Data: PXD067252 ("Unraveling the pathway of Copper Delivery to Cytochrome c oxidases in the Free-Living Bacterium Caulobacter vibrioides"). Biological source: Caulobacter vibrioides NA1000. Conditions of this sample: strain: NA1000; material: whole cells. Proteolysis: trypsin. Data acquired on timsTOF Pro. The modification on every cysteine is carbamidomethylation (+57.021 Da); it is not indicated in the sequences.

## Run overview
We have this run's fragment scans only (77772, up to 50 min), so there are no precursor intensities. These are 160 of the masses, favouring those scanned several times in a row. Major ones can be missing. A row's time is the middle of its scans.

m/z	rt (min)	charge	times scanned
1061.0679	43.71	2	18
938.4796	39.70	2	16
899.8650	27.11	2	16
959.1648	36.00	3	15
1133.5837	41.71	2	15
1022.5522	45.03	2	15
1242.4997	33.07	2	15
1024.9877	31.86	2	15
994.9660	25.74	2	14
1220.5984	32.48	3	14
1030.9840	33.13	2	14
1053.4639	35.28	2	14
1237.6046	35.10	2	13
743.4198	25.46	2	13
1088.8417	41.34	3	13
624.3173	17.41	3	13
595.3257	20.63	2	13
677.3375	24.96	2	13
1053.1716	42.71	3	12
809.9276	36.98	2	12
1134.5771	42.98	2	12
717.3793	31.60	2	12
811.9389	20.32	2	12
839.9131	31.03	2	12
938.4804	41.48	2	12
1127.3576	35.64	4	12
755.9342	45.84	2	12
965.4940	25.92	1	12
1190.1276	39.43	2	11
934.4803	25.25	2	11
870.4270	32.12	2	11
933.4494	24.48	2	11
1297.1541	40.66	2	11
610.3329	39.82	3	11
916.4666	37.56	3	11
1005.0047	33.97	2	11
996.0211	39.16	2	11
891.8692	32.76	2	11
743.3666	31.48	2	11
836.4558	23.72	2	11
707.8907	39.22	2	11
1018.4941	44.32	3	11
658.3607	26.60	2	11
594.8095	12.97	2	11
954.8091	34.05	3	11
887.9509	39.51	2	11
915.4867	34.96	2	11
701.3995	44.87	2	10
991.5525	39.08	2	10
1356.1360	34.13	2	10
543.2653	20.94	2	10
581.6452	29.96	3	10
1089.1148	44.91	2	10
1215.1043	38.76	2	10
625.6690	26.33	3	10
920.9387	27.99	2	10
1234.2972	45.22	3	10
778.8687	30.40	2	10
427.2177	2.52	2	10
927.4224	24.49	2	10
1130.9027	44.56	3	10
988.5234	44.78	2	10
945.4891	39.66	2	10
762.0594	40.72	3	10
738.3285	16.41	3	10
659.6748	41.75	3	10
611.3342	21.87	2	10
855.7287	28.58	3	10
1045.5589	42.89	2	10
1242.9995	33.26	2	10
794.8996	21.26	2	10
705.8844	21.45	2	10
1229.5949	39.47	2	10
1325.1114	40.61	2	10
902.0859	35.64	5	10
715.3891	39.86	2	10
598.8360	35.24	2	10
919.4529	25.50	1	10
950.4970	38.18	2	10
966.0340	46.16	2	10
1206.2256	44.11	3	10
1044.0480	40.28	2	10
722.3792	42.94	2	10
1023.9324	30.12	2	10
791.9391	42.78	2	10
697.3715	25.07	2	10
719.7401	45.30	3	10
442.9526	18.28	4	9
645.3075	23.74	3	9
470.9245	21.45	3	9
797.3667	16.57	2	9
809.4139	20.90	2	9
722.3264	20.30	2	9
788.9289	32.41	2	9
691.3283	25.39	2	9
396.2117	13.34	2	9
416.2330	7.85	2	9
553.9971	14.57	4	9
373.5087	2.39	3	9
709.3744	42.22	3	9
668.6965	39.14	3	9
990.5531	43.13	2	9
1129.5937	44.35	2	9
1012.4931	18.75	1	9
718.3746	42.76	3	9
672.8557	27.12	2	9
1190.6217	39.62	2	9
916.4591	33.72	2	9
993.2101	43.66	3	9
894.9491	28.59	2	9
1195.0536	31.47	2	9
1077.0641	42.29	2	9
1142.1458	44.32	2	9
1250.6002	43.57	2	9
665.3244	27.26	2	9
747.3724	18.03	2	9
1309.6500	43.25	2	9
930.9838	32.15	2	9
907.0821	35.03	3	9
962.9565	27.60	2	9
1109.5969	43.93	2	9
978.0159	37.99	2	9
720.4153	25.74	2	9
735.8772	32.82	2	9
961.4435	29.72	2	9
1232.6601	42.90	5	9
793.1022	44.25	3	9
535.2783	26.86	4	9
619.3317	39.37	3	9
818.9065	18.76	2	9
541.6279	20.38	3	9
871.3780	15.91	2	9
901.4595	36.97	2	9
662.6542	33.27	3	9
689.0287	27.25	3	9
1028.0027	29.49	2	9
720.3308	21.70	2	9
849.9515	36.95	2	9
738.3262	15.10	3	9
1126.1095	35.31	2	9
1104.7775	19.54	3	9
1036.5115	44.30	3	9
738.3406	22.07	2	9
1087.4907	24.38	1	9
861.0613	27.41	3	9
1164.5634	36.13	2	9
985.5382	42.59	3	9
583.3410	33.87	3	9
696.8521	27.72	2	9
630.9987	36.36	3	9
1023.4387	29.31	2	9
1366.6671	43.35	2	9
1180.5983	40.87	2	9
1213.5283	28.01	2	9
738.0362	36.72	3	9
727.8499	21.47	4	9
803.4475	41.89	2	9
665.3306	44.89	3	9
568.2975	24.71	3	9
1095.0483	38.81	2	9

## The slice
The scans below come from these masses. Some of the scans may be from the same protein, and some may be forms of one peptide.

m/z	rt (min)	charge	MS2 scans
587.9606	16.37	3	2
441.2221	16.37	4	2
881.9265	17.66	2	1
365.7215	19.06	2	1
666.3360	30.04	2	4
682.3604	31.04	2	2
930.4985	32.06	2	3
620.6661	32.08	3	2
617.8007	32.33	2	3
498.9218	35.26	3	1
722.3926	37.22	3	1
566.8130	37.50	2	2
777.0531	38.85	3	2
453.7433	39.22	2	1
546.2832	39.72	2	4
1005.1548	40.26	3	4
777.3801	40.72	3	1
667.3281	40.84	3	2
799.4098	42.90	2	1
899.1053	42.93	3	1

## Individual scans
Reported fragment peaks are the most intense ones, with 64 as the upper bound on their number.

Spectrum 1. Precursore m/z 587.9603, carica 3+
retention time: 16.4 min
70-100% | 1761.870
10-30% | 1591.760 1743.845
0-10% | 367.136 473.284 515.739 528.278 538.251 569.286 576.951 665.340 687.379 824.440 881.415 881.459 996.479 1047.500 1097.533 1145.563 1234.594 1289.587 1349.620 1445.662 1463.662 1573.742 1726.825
Assignment: GLKNDHTDGHVDNLAR
How sure: very strong, 99%
Other possibilities: none close
What each peak is:
* 367.136 = internal NDH
* 473.284 = y(4)
* 528.278 = b(5)
* 538.251 = b(10)++
* 665.340 = b(6)
* 687.379 = y(6)
* 824.440 = y(7)
* 881.415 = b(8)
* 881.459 = y(8)
* 996.479 = y(9)
* 1097.533 = y(10)
* 1234.594 = y(11)
* 1289.587 = b(12)
* 1349.620 = y(12)
* 1445.662 = y(13)-H2O
* 1463.662 = y(13)
* 1573.742 = y(14)-H2O
* 1591.760 = y(14)
* 1761.870 = prec

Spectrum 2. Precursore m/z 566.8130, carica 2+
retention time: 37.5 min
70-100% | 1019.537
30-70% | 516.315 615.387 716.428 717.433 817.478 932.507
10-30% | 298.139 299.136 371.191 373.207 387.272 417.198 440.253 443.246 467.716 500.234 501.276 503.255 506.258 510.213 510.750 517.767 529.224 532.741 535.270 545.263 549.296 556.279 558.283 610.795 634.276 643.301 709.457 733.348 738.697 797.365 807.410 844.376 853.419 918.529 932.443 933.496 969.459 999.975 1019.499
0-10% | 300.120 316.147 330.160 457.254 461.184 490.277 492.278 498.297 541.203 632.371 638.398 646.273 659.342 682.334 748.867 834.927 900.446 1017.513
Assignment: LSDTTVEIVR
How sure: very strong, 99%
Other possibilities: none close
What each peak is:
* 298.139 = b(3)-H2O
* 316.147 = b(3)
* 387.272 = y(3)
* 417.198 = b(4)
* 498.297 = y(4)-H2O
* 500.234 = b(5)-H2O
* 516.315 = y(4)
* 615.387 = y(5)
* 716.428 = y(6)
* 817.478 = y(7)
* 932.507 = y(8)
* 1019.537 = y(9)

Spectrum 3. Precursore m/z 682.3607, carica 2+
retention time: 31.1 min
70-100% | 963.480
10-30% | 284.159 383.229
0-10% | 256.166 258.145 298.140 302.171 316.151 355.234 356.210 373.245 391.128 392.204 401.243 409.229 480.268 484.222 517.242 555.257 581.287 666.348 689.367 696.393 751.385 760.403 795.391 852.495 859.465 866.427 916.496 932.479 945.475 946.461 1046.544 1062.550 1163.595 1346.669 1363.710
Assignment: TVTVPAEWAPHR
How sure: very strong, 99%
Other possibilities: none close
What each peak is:
* 284.159 = b(3)-H2O
* 298.140 = internal PAE
* 302.171 = b(3)
* 373.245 = a(4)
* 383.229 = b(4)-H2O
* 392.204 = y(3)-NH3
* 401.243 = b(4)
* 409.229 = y(3)
* 480.268 = y(4)
* 484.222 = internal PAEW
* 555.257 = internal PAEWA
* 666.348 = y(5)
* 795.391 = y(6)
* 866.427 = y(7)
* 945.475 = y(8)-H2O
* 946.461 = y(8)-NH3
* 963.480 = y(8)
* 1062.550 = y(9)
* 1163.595 = y(10)
* 1363.710 = prec
Likely interfering peptide: LSDMGVAM(+15.99)GLQPK (2+), giving b(3) 316.151, y(6) 689.367, y(7) 760.403, y(8) 859.465, y(9) 916.496

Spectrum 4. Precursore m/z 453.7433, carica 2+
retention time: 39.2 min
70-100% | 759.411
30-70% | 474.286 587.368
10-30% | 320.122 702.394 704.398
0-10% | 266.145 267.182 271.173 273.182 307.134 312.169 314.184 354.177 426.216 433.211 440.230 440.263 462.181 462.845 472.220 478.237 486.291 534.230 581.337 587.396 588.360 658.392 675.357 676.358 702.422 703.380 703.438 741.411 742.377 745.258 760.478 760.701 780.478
Assignment: FGDIWLR
How sure: strong, 95%
Other possibilities: none close
What each peak is:
* 271.173 = y(2)-NH3
* 320.122 = b(3)
* 433.211 = b(4)
* 472.220 = internal GDIW
* 474.286 = y(3)
* 587.368 = y(4)
* 702.394 = y(5)
* 741.411 = y(6)-H2O
* 742.377 = y(6)-NH3
* 759.411 = y(6)

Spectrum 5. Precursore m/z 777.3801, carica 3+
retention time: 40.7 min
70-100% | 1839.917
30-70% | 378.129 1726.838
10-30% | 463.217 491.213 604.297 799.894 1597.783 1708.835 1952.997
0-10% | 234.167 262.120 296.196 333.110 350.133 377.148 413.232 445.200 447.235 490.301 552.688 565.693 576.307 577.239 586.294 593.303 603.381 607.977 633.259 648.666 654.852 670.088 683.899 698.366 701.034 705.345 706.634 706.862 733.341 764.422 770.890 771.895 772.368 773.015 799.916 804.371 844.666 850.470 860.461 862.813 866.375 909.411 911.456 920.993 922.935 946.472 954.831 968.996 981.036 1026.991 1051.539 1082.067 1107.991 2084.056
Assignment: N(+0.98)DFILEGGALDHDGNGTILTTR
How sure: strong, 85%
Other possibilities: none close
What each peak is:
* 350.133 = a(3)
* 378.129 = b(3)
* 463.217 = a(4)
* 490.301 = y(4)
* 491.213 = b(4)
* 586.294 = b(5)-H2O
* 603.381 = y(5)
* 604.297 = b(5)
* 705.345 = a(6)
* 706.862 = y(13)++
* 733.341 = b(6)
* 770.890 = y(15)++
* 911.456 = y(18)-H2O++
* 1597.783 = y(16)
* 1708.835 = y(17)-H2O
* 1726.838 = y(17)
* 1839.917 = y(18)
* 1952.997 = y(19)

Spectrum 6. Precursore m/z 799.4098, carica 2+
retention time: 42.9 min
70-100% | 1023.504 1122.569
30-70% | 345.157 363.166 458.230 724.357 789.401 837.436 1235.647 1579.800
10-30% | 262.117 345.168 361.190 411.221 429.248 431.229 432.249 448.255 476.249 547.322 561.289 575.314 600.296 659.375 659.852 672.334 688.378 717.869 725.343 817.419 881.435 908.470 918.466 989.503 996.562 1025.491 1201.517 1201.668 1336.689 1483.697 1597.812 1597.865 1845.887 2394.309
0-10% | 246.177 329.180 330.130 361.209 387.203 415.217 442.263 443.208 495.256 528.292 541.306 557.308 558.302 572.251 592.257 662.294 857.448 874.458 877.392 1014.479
Assignment: FNTLVDALYEADVK
How sure: very strong, 99%
Other possibilities: none close
What each peak is:
* 246.177 = y(2)
* 262.117 = b(2)
* 329.180 = internal NTL
* 345.157 = b(3)-H2O
* 361.209 = y(3)
* 363.166 = b(3)
* 415.217 = y(4)-NH3
* 432.249 = y(4)
* 448.255 = a(4)
* 476.249 = b(4)
* 547.322 = a(5)
* 557.308 = b(5)-H2O
* 558.302 = b(5)-NH3
* 561.289 = y(5)
* 575.314 = b(5)
* 659.852 = y(12)-H2O++
* 672.334 = b(6)-H2O
* 724.357 = y(6)
* 837.436 = y(7)
* 857.448 = b(8)-NH3
* 874.458 = b(8)
* 908.470 = y(8)
* 1023.504 = y(9)
* 1122.569 = y(10)
* 1235.647 = y(11)
* 1336.689 = y(12)
* 1597.812 = prec

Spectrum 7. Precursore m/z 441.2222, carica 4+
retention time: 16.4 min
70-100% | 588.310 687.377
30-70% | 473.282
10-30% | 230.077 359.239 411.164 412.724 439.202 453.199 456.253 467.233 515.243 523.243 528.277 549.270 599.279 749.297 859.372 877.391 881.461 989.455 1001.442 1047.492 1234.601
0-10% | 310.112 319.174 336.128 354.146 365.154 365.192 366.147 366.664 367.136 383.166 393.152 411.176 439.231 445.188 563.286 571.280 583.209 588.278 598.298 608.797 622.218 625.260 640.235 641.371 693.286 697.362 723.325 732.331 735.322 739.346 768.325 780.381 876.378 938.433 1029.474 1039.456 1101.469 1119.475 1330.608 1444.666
The same neutral mass as scan 1, at another charge and at about the same time. Recurring here: that scan's b(5), y(4), y(6), y(8) and y(11).
Assignment: GLKNDHTDGHVDNLAR
How sure: very strong, 99%
Other possibilities: none close
What each peak is:
* 230.077 = internal ND
* 310.112 = internal DGH
* 359.239 = y(3)
* 367.136 = internal NDH
* 411.164 = internal HTDG
* 412.724 = y(7)++
* 456.253 = y(4)-NH3
* 473.282 = y(4)
* 528.277 = b(5)
* 549.270 = y(10)++
* 571.280 = y(5)-NH3
* 588.310 = y(5)
* 608.797 = y(11)-H2O++
* 687.377 = y(6)
* 723.325 = y(13)-H2O++
* 732.331 = y(13)++
* 881.461 = y(8)
* 938.433 = b(9)
* 1234.601 = y(11)

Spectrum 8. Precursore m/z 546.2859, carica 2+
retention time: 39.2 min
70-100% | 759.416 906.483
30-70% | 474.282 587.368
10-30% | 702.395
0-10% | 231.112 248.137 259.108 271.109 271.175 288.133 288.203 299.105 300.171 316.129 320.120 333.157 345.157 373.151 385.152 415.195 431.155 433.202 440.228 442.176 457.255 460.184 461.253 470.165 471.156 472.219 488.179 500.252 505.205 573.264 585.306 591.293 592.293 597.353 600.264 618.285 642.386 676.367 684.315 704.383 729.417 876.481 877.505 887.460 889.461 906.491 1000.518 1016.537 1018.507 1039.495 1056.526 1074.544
Relative to scan 4, this peptide measures about 185.09 Da heavier. Recurring here: that scan's y(3), y(4), y(5) and y(6). Shifted by that mass: that scan's b(3) to 505.205 (b(5) here), b(4) to 618.285 (b(6) here).
Assignment: GQFGDIWLR
How sure: very strong, 99%
Other possibilities: none close
What each peak is:
* 271.175 = y(2)-NH3
* 288.203 = y(2)
* 300.171 = internal IW
* 316.129 = b(3)-NH3
* 333.157 = b(3)
* 373.151 = b(4)-NH3
* 415.195 = internal DIW
* 457.255 = y(3)-NH3
* 472.219 = internal GDIW
* 474.282 = y(3)
* 488.179 = b(5)-NH3
* 505.205 = b(5)
* 587.368 = y(4)
* 618.285 = b(6)
* 702.395 = y(5)
* 759.416 = y(6)
* 889.461 = y(7)-NH3
* 906.483 = y(7)
* 1016.537 = y(8)-H2O

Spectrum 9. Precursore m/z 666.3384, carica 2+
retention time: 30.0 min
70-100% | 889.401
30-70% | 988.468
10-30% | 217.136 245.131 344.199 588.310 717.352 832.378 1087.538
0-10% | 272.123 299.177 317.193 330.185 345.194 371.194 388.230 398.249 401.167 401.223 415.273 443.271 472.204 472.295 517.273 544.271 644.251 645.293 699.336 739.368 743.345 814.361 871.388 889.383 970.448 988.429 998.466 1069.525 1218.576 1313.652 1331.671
Assignment: LMVVGDEAEAAAR
How sure: very strong, 99%
Other possibilities: none close
What each peak is:
* 217.136 = a(2)
* 245.131 = b(2)
* 272.123 = internal VGD
* 317.193 = y(3)
* 330.185 = internal MVV
* 344.199 = b(3)
* 371.194 = internal VVGD
* 388.230 = y(4)
* 401.167 = internal VGDE
* 415.273 = a(4)
* 443.271 = b(4)
* 517.273 = y(5)
* 544.271 = y(11)++
* 588.310 = y(6)
* 699.336 = y(7)-H2O
* 717.352 = y(7)
* 814.361 = y(8)-H2O
* 832.378 = y(8)
* 871.388 = y(9)-H2O
* 889.401 = y(9)
* 988.468 = y(10)
* 1069.525 = y(11)-H2O
* 1087.538 = y(11)
* 1218.576 = y(12)

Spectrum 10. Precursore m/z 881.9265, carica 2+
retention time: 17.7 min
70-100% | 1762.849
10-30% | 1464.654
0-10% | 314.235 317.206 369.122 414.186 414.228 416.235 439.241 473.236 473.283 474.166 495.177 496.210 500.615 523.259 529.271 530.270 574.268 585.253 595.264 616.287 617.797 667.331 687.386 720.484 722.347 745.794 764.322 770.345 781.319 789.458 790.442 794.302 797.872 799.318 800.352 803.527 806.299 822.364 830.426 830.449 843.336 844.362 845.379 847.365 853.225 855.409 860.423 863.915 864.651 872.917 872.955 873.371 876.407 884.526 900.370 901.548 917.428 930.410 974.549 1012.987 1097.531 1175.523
Against scan 1, the neutral mass is about 0.98 Da heavier. The peaks in common include that scan's y(4), y(6) and y(10). Shifted by that mass: that scan's y(13) to 1464.654.
Assignment: GLKN(+0.98)DHTDGHVDNLAR
How sure: moderate, 65%
Other possibilities: none close
What each peak is:
* 414.228 = b(4)
* 473.283 = y(4)
* 529.271 = b(5)
* 617.797 = y(11)++
* 687.386 = y(6)
* 872.917 = prec-H2O++
* 1097.531 = y(10)
* 1175.523 = b(11)
* 1464.654 = y(13)
* 1762.849 = prec

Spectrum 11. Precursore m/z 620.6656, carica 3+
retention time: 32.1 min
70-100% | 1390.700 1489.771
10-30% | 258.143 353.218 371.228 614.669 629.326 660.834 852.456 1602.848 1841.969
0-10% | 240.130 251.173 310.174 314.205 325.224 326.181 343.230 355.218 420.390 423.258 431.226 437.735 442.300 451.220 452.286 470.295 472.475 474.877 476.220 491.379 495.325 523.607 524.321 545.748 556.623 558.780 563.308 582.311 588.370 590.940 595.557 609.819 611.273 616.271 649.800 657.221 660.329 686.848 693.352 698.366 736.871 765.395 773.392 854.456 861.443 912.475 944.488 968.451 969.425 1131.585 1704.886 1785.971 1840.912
Assignment: GVTLVATSNRPPEDLYK
How sure: very strong, 99%
Other possibilities: none close
What each peak is:
* 240.130 = b(3)-H2O
* 258.143 = b(3)
* 310.174 = y(2)
* 314.205 = internal VTL
* 353.218 = b(4)-H2O
* 371.228 = b(4)
* 423.258 = y(3)
* 431.226 = y(7)++
* 442.300 = a(5)
* 452.286 = b(5)-H2O
* 470.295 = b(5)
* 609.819 = y(10)++
* 614.669 = prec-H2O+++
* 660.329 = y(11)++
* 660.834 = y(11)++ M+1
* 686.848 = y(12)-H2O++
* 736.871 = y(13)-NH3++
* 852.456 = y(15)++
* 861.443 = y(7)
* 1131.585 = y(9)
* 1390.700 = y(12)
* 1489.771 = y(13)
* 1602.848 = y(14)
* 1785.971 = y(16)-NH3

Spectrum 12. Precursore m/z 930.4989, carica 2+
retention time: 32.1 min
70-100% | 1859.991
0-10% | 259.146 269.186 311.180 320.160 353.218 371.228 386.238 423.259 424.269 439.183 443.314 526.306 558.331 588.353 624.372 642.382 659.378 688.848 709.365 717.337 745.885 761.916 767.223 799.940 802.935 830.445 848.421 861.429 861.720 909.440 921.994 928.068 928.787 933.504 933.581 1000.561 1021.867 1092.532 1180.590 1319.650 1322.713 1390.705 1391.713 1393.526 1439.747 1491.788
The same neutral mass as scan 11, at another charge and at about the same time. Recurring here: that scan's b(4), y(3), y(7) and y(12).
Assignment: GVTLVATSNRPPEDLYK
How sure: strong, 90%
Other possibilities: none close
What each peak is:
* 353.218 = b(4)-H2O
* 371.228 = b(4)
* 423.259 = y(3)
* 624.372 = b(7)-H2O
* 642.382 = b(7)
* 861.429 = y(7)
* 921.994 = prec-NH3++
* 1319.650 = y(11)
* 1322.713 = b(13)
* 1390.705 = y(12)
* 1859.991 = prec

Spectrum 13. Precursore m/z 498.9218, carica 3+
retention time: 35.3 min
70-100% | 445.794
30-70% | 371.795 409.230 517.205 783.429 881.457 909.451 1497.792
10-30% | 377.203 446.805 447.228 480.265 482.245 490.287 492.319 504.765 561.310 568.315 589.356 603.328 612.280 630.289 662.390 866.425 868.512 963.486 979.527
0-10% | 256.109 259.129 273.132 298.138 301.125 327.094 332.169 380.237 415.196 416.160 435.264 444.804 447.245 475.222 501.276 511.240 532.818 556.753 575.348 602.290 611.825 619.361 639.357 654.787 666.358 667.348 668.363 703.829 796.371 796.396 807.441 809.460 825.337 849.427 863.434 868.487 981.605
Relative to scan 3, the neutral mass is about 131.04 Da heavier. The peaks in common include that scan's y(3), y(4), y(5), y(7) and y(8).
Assignment: MTVTVPAEWAPHR
How sure: strong, 90%
Other possibilities: none close
What each peak is:
* 332.169 = b(3)
* 409.230 = y(3)
* 415.196 = b(4)-H2O
* 480.265 = y(4)
* 482.245 = y(8)++
* 666.358 = y(5)
* 866.425 = y(7)
* 963.486 = y(8)

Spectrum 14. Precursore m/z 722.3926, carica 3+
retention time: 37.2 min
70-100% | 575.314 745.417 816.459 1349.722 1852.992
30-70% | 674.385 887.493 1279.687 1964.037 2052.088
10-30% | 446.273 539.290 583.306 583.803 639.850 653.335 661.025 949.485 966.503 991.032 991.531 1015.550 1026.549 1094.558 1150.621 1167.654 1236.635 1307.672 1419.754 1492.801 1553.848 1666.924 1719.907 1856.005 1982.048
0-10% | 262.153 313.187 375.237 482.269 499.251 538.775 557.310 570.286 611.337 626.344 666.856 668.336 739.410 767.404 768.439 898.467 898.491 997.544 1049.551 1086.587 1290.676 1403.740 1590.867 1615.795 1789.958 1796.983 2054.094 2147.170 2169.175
Assignment: LAQGEIRPDVAQAAAVEALSR
How sure: very strong, 99%
Other possibilities: none close
What each peak is:
* 262.153 = y(2)
* 313.187 = b(3)
* 375.237 = y(3)
* 446.273 = y(4)
* 499.251 = b(5)
* 557.310 = y(5)-H2O
* 575.314 = y(5)
* 639.850 = b(12)++
* 661.025 = y(19)+++
* 666.856 = b(13)-NH3++
* 674.385 = y(6)
* 745.417 = y(7)
* 768.439 = b(7)
* 816.459 = y(8)
* 887.493 = y(9)
* 898.491 = y(17)++
* 991.032 = y(19)++
* 991.531 = y(19)++ M+1
* 997.544 = y(10)-H2O
* 1015.550 = y(10)
* 1026.549 = y(20)++
* 1086.587 = y(11)
* 1150.621 = b(11)
* 1167.654 = y(12)-H2O
* 1349.722 = b(13)
* 1403.740 = b(14)-NH3
* 1553.848 = y(15)
* 1590.867 = b(16)
* 1666.924 = y(16)
* 1719.907 = b(17)
* 1852.992 = y(18)
* 1964.037 = y(19)-NH3
* 2052.088 = y(20)

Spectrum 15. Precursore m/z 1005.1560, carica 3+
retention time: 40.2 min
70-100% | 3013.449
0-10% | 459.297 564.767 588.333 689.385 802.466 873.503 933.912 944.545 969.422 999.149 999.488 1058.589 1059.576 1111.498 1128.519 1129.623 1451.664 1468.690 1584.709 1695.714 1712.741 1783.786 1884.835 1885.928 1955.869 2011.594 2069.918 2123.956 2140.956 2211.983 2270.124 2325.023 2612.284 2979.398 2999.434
Assignment: QCLLNDNRNPGWDEATANAALTEALGAK
How sure: very strong, 99%
Other possibilities: none close
What each peak is:
* 459.297 = y(5)
* 564.767 = b(9)++
* 588.333 = y(6)
* 689.385 = y(7)
* 802.466 = y(8)
* 873.503 = y(9)
* 933.912 = b(16)-H2O++
* 944.545 = y(10)
* 969.422 = b(17)-H2O++
* 999.149 = prec-H2O+++
* 999.488 = prec-NH3+++
* 1058.589 = y(11)
* 1111.498 = b(9)-NH3
* 1128.519 = b(9)
* 1129.623 = y(12)
* 1451.664 = b(12)-NH3
* 1468.690 = b(12)
* 1695.714 = b(14)-NH3
* 1712.741 = b(14)
* 1783.786 = b(15)
* 1884.835 = b(16)
* 1885.928 = y(19)
* 1955.869 = b(17)
* 2069.918 = b(18)
* 2123.956 = b(19)-NH3
* 2140.956 = b(19)
* 2211.983 = b(20)
* 2270.124 = y(22)
* 2612.284 = y(25)
* 3013.449 = prec

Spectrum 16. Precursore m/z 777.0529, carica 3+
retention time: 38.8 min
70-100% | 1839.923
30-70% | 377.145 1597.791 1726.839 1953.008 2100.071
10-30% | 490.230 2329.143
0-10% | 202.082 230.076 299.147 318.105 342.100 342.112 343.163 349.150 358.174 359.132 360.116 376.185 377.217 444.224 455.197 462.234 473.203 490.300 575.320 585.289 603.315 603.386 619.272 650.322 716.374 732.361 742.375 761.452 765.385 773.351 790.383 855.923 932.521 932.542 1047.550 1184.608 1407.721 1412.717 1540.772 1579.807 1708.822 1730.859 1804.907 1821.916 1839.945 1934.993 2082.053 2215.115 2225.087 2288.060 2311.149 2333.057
Relative to scan 5, this peptide measures about 0.98 Da lighter. Recurring here: scan 5's y(4), y(5), y(16), y(17), y(18) and y(19). Shifted by that mass: scan 5's b(3) to 377.145, b(4) to 490.230, b(5) to 603.315, b(6) to 732.361.
Assignment: NDFILEGGALDHDGNGTILTTR
How sure: very strong, 99%
Other possibilities: none close
What each peak is:
* 202.082 = a(2)
* 230.076 = b(2)
* 349.150 = a(3)
* 359.132 = b(3)-H2O
* 360.116 = b(3)-NH3
* 376.185 = internal DFI
* 377.145 = b(3)
* 377.217 = y(3)
* 462.234 = a(4)
* 473.203 = b(4)-NH3
* 490.230 = b(4)
* 490.300 = y(4)
* 575.320 = a(5)
* 603.315 = b(5)
* 603.386 = y(5)
* 650.322 = y(12)++
* 732.361 = b(6)
* 742.375 = y(14)++
* 761.452 = y(7)
* 790.383 = y(16)-H2O++
* 932.521 = y(9)
* 1047.550 = y(10)
* 1184.608 = y(11)
* 1412.717 = y(13)
* 1540.772 = y(15)
* 1579.807 = y(16)-H2O
* 1597.791 = y(16)
* 1708.822 = y(17)-H2O
* 1726.839 = y(17)
* 1821.916 = y(18)-H2O
* 1839.923 = y(18)
* 1934.993 = y(19)-H2O
* 1953.008 = y(19)
* 2082.053 = y(20)-H2O
* 2100.071 = y(20)
* 2215.115 = y(21)
* 2329.143 = prec

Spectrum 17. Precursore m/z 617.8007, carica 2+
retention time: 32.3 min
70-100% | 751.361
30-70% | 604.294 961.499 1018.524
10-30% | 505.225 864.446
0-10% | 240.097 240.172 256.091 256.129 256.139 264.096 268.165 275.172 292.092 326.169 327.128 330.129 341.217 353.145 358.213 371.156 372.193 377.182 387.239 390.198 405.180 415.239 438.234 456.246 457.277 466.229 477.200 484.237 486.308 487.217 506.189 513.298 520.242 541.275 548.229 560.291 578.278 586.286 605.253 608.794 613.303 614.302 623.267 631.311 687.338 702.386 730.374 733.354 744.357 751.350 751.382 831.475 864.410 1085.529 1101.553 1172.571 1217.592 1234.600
Assignment: DTGPIFVDDAGK
How sure: very strong, 99%
Other possibilities: none close
What each peak is:
* 256.091 = b(3)-H2O
* 256.129 = internal TGP
* 268.165 = internal GPI
* 275.172 = y(3)
* 330.129 = internal VDD
* 353.145 = b(4)-H2O
* 358.213 = internal PIF
* 371.156 = b(4)
* 390.198 = y(4)
* 456.246 = a(5)
* 466.229 = b(5)-H2O
* 477.200 = internal FVDD
* 484.237 = b(5)
* 487.217 = y(5)-H2O
* 505.225 = y(5)
* 560.291 = y(11)++
* 586.286 = y(6)-H2O
* 604.294 = y(6)
* 608.794 = prec-H2O++
* 613.303 = b(6)-H2O
* 631.311 = b(6)
* 687.338 = internal PIFVDD
* 702.386 = a(7)
* 730.374 = b(7)
* 733.354 = y(7)-H2O
* 751.361 = y(7)
* 864.446 = y(8)
* 961.499 = y(9)
* 1018.524 = y(10)
* 1101.553 = y(11)-H2O
* 1234.600 = prec

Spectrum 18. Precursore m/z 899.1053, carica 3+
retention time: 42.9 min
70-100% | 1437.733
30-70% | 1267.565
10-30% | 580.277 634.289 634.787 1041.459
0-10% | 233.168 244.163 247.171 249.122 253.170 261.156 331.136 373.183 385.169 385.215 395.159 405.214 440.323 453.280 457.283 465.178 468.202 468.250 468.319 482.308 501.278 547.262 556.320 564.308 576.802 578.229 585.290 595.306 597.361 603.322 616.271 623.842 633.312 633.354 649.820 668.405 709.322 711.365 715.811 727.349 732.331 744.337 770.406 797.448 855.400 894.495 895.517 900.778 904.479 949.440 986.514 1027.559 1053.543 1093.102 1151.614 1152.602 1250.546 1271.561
Assignment: LVALAEAEPEQLYPEGEGAFEFER picked at isotope +1
How sure: very strong, 99%
Other possibilities: none close
What each peak is:
* 405.214 = internal QLY
* 440.323 = a(5)
* 468.250 = internal PEQL
* 468.319 = b(5)
* 580.277 = y(4)
* 597.361 = b(6)
* 634.289 = y(11)++
* 634.787 = y(11)++ M+1
* 668.405 = b(7)
* 709.322 = y(5)-H2O
* 715.811 = y(12)++
* 727.349 = y(5)
* 797.448 = b(8)
* 855.400 = y(7)
* 894.495 = b(9)
* 949.440 = y(16)++
* 1041.459 = y(9)
* 1151.614 = b(11)
* 1250.546 = y(11)-NH3
* 1267.565 = y(11)

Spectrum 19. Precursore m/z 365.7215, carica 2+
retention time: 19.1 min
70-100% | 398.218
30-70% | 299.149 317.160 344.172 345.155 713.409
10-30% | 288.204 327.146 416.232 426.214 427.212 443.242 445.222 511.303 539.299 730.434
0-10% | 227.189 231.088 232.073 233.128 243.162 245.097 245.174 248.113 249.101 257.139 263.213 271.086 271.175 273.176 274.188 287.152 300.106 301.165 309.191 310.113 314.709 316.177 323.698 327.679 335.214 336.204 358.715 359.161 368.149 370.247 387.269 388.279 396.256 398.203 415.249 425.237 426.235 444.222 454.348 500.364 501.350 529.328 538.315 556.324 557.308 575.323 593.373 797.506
Assignment: no peptide assigned

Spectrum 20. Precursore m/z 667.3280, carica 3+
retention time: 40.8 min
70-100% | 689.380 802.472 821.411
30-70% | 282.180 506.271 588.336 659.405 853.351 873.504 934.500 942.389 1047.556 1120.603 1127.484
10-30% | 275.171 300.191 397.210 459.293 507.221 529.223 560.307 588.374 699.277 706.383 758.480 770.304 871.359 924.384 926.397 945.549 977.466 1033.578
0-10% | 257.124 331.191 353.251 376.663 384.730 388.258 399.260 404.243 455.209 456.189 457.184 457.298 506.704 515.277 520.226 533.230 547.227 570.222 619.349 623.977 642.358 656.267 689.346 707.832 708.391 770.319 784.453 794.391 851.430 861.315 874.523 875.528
Against scan 15, the neutral mass is about 1013.48 Da lighter. Shared peaks include that scan's y(5), y(6), y(7), y(8) and y(9). Moved by the same mass: that scan's b(12) to 455.209 (b(4) here), b(15) to 770.304 (b(7) here), b(16) to 871.359 (b(8) here), b(17) to 942.389 (b(9) here), b(19) to 1127.484 (b(11) here).
Assignment: NPGWDEATANAALTEALGAK
How sure: very strong, 99%
Other possibilities: none close
What each peak is:
* 257.124 = internal ANA
* 275.171 = y(3)
* 388.258 = y(4)
* 455.209 = b(4)
* 456.189 = internal PGWD
* 459.293 = y(5)
* 570.222 = b(5)
* 588.336 = y(6)
* 642.358 = y(14)-H2O++
* 656.267 = internal PGWDEA
* 689.380 = y(7)
* 699.277 = b(6)
* 770.304 = b(7)
* 784.453 = y(8)-H2O
* 802.472 = y(8)
* 853.351 = b(8)-H2O
* 871.359 = b(8)
* 873.504 = y(9)
* 924.384 = b(9)-H2O
* 942.389 = b(9)
* 1127.484 = b(11)
Likely interfering peptide: LVSVLDSIPYAR (2+), giving b(3) 300.191, b(4) 399.260, y(4) 506.271, y(7) 821.411, y(8) 934.500, y(10) 1120.603

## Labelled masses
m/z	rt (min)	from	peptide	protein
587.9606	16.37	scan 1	GLKNDHTDGHVDNLAR	Porphyromonas-type peptidyl-arginine deiminase (A0A0H3C5E1)
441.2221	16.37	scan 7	GLKNDHTDGHVDNLAR	Porphyromonas-type peptidyl-arginine deiminase (A0A0H3C5E1)
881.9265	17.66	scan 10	GLKN(+0.98)DHTDGHVDNLAR (uncertain)	Porphyromonas-type peptidyl-arginine deiminase (A0A0H3C5E1), if the peptide is right
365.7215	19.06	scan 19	unlabelled	-
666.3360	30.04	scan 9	LMVVGDEAEAAAR	Porphyromonas-type peptidyl-arginine deiminase (A0A0H3C5E1)
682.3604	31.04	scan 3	TVTVPAEWAPHR	Porphyromonas-type peptidyl-arginine deiminase (A0A0H3C5E1)
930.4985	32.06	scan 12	GVTLVATSNRPPEDLYK	zapE
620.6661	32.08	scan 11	GVTLVATSNRPPEDLYK	zapE
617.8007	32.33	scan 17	DTGPIFVDDAGK	Porphyromonas-type peptidyl-arginine deiminase (A0A0H3C5E1)
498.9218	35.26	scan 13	MTVTVPAEWAPHR	Porphyromonas-type peptidyl-arginine deiminase (A0A0H3C5E1)
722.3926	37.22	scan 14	LAQGEIRPDVAQAAAVEALSR	zapE
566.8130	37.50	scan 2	LSDTTVEIVR	Porphyromonas-type peptidyl-arginine deiminase (A0A0H3C5E1)
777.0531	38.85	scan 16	NDFILEGGALDHDGNGTILTTR	Porphyromonas-type peptidyl-arginine deiminase (A0A0H3C5E1)
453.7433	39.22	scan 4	FGDIWLR	Porphyromonas-type peptidyl-arginine deiminase (A0A0H3C5E1)
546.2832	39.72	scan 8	GQFGDIWLR	Porphyromonas-type peptidyl-arginine deiminase (A0A0H3C5E1)
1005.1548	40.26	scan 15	QCLLNDNRNPGWDEATANAALTEALGAK	Porphyromonas-type peptidyl-arginine deiminase (A0A0H3C5E1)
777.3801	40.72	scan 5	N(+0.98)DFILEGGALDHDGNGTILTTR	Porphyromonas-type peptidyl-arginine deiminase (A0A0H3C5E1)
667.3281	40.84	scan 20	NPGWDEATANAALTEALGAK	Porphyromonas-type peptidyl-arginine deiminase (A0A0H3C5E1)
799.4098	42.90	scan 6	FNTLVDALYEADVK	zapE
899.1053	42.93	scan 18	LVALAEAEPEQLYPEGEGAFEFER picked at isotope +1	zapE

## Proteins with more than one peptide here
- Scans 1, 2, 3, 4, 5, 7, 8, 9, 13, 15, 16, 17 and 20: 11 peptides of Porphyromonas-type peptidyl-arginine deiminase (CCNA_00211, A0A0H3C5E1). These scans cover residues 1-13, 54-66, 69-99, 137-186 and 194-209 of its 335 residues. Scan 10 may belong here too.
- Scans 6, 11, 12, 14 and 18: 4 peptides of Cell division protein ZapE (zapE, A0A0H3CC45). These scans cover residues 13-33, 166-182 and 316-353 of its 372 residues.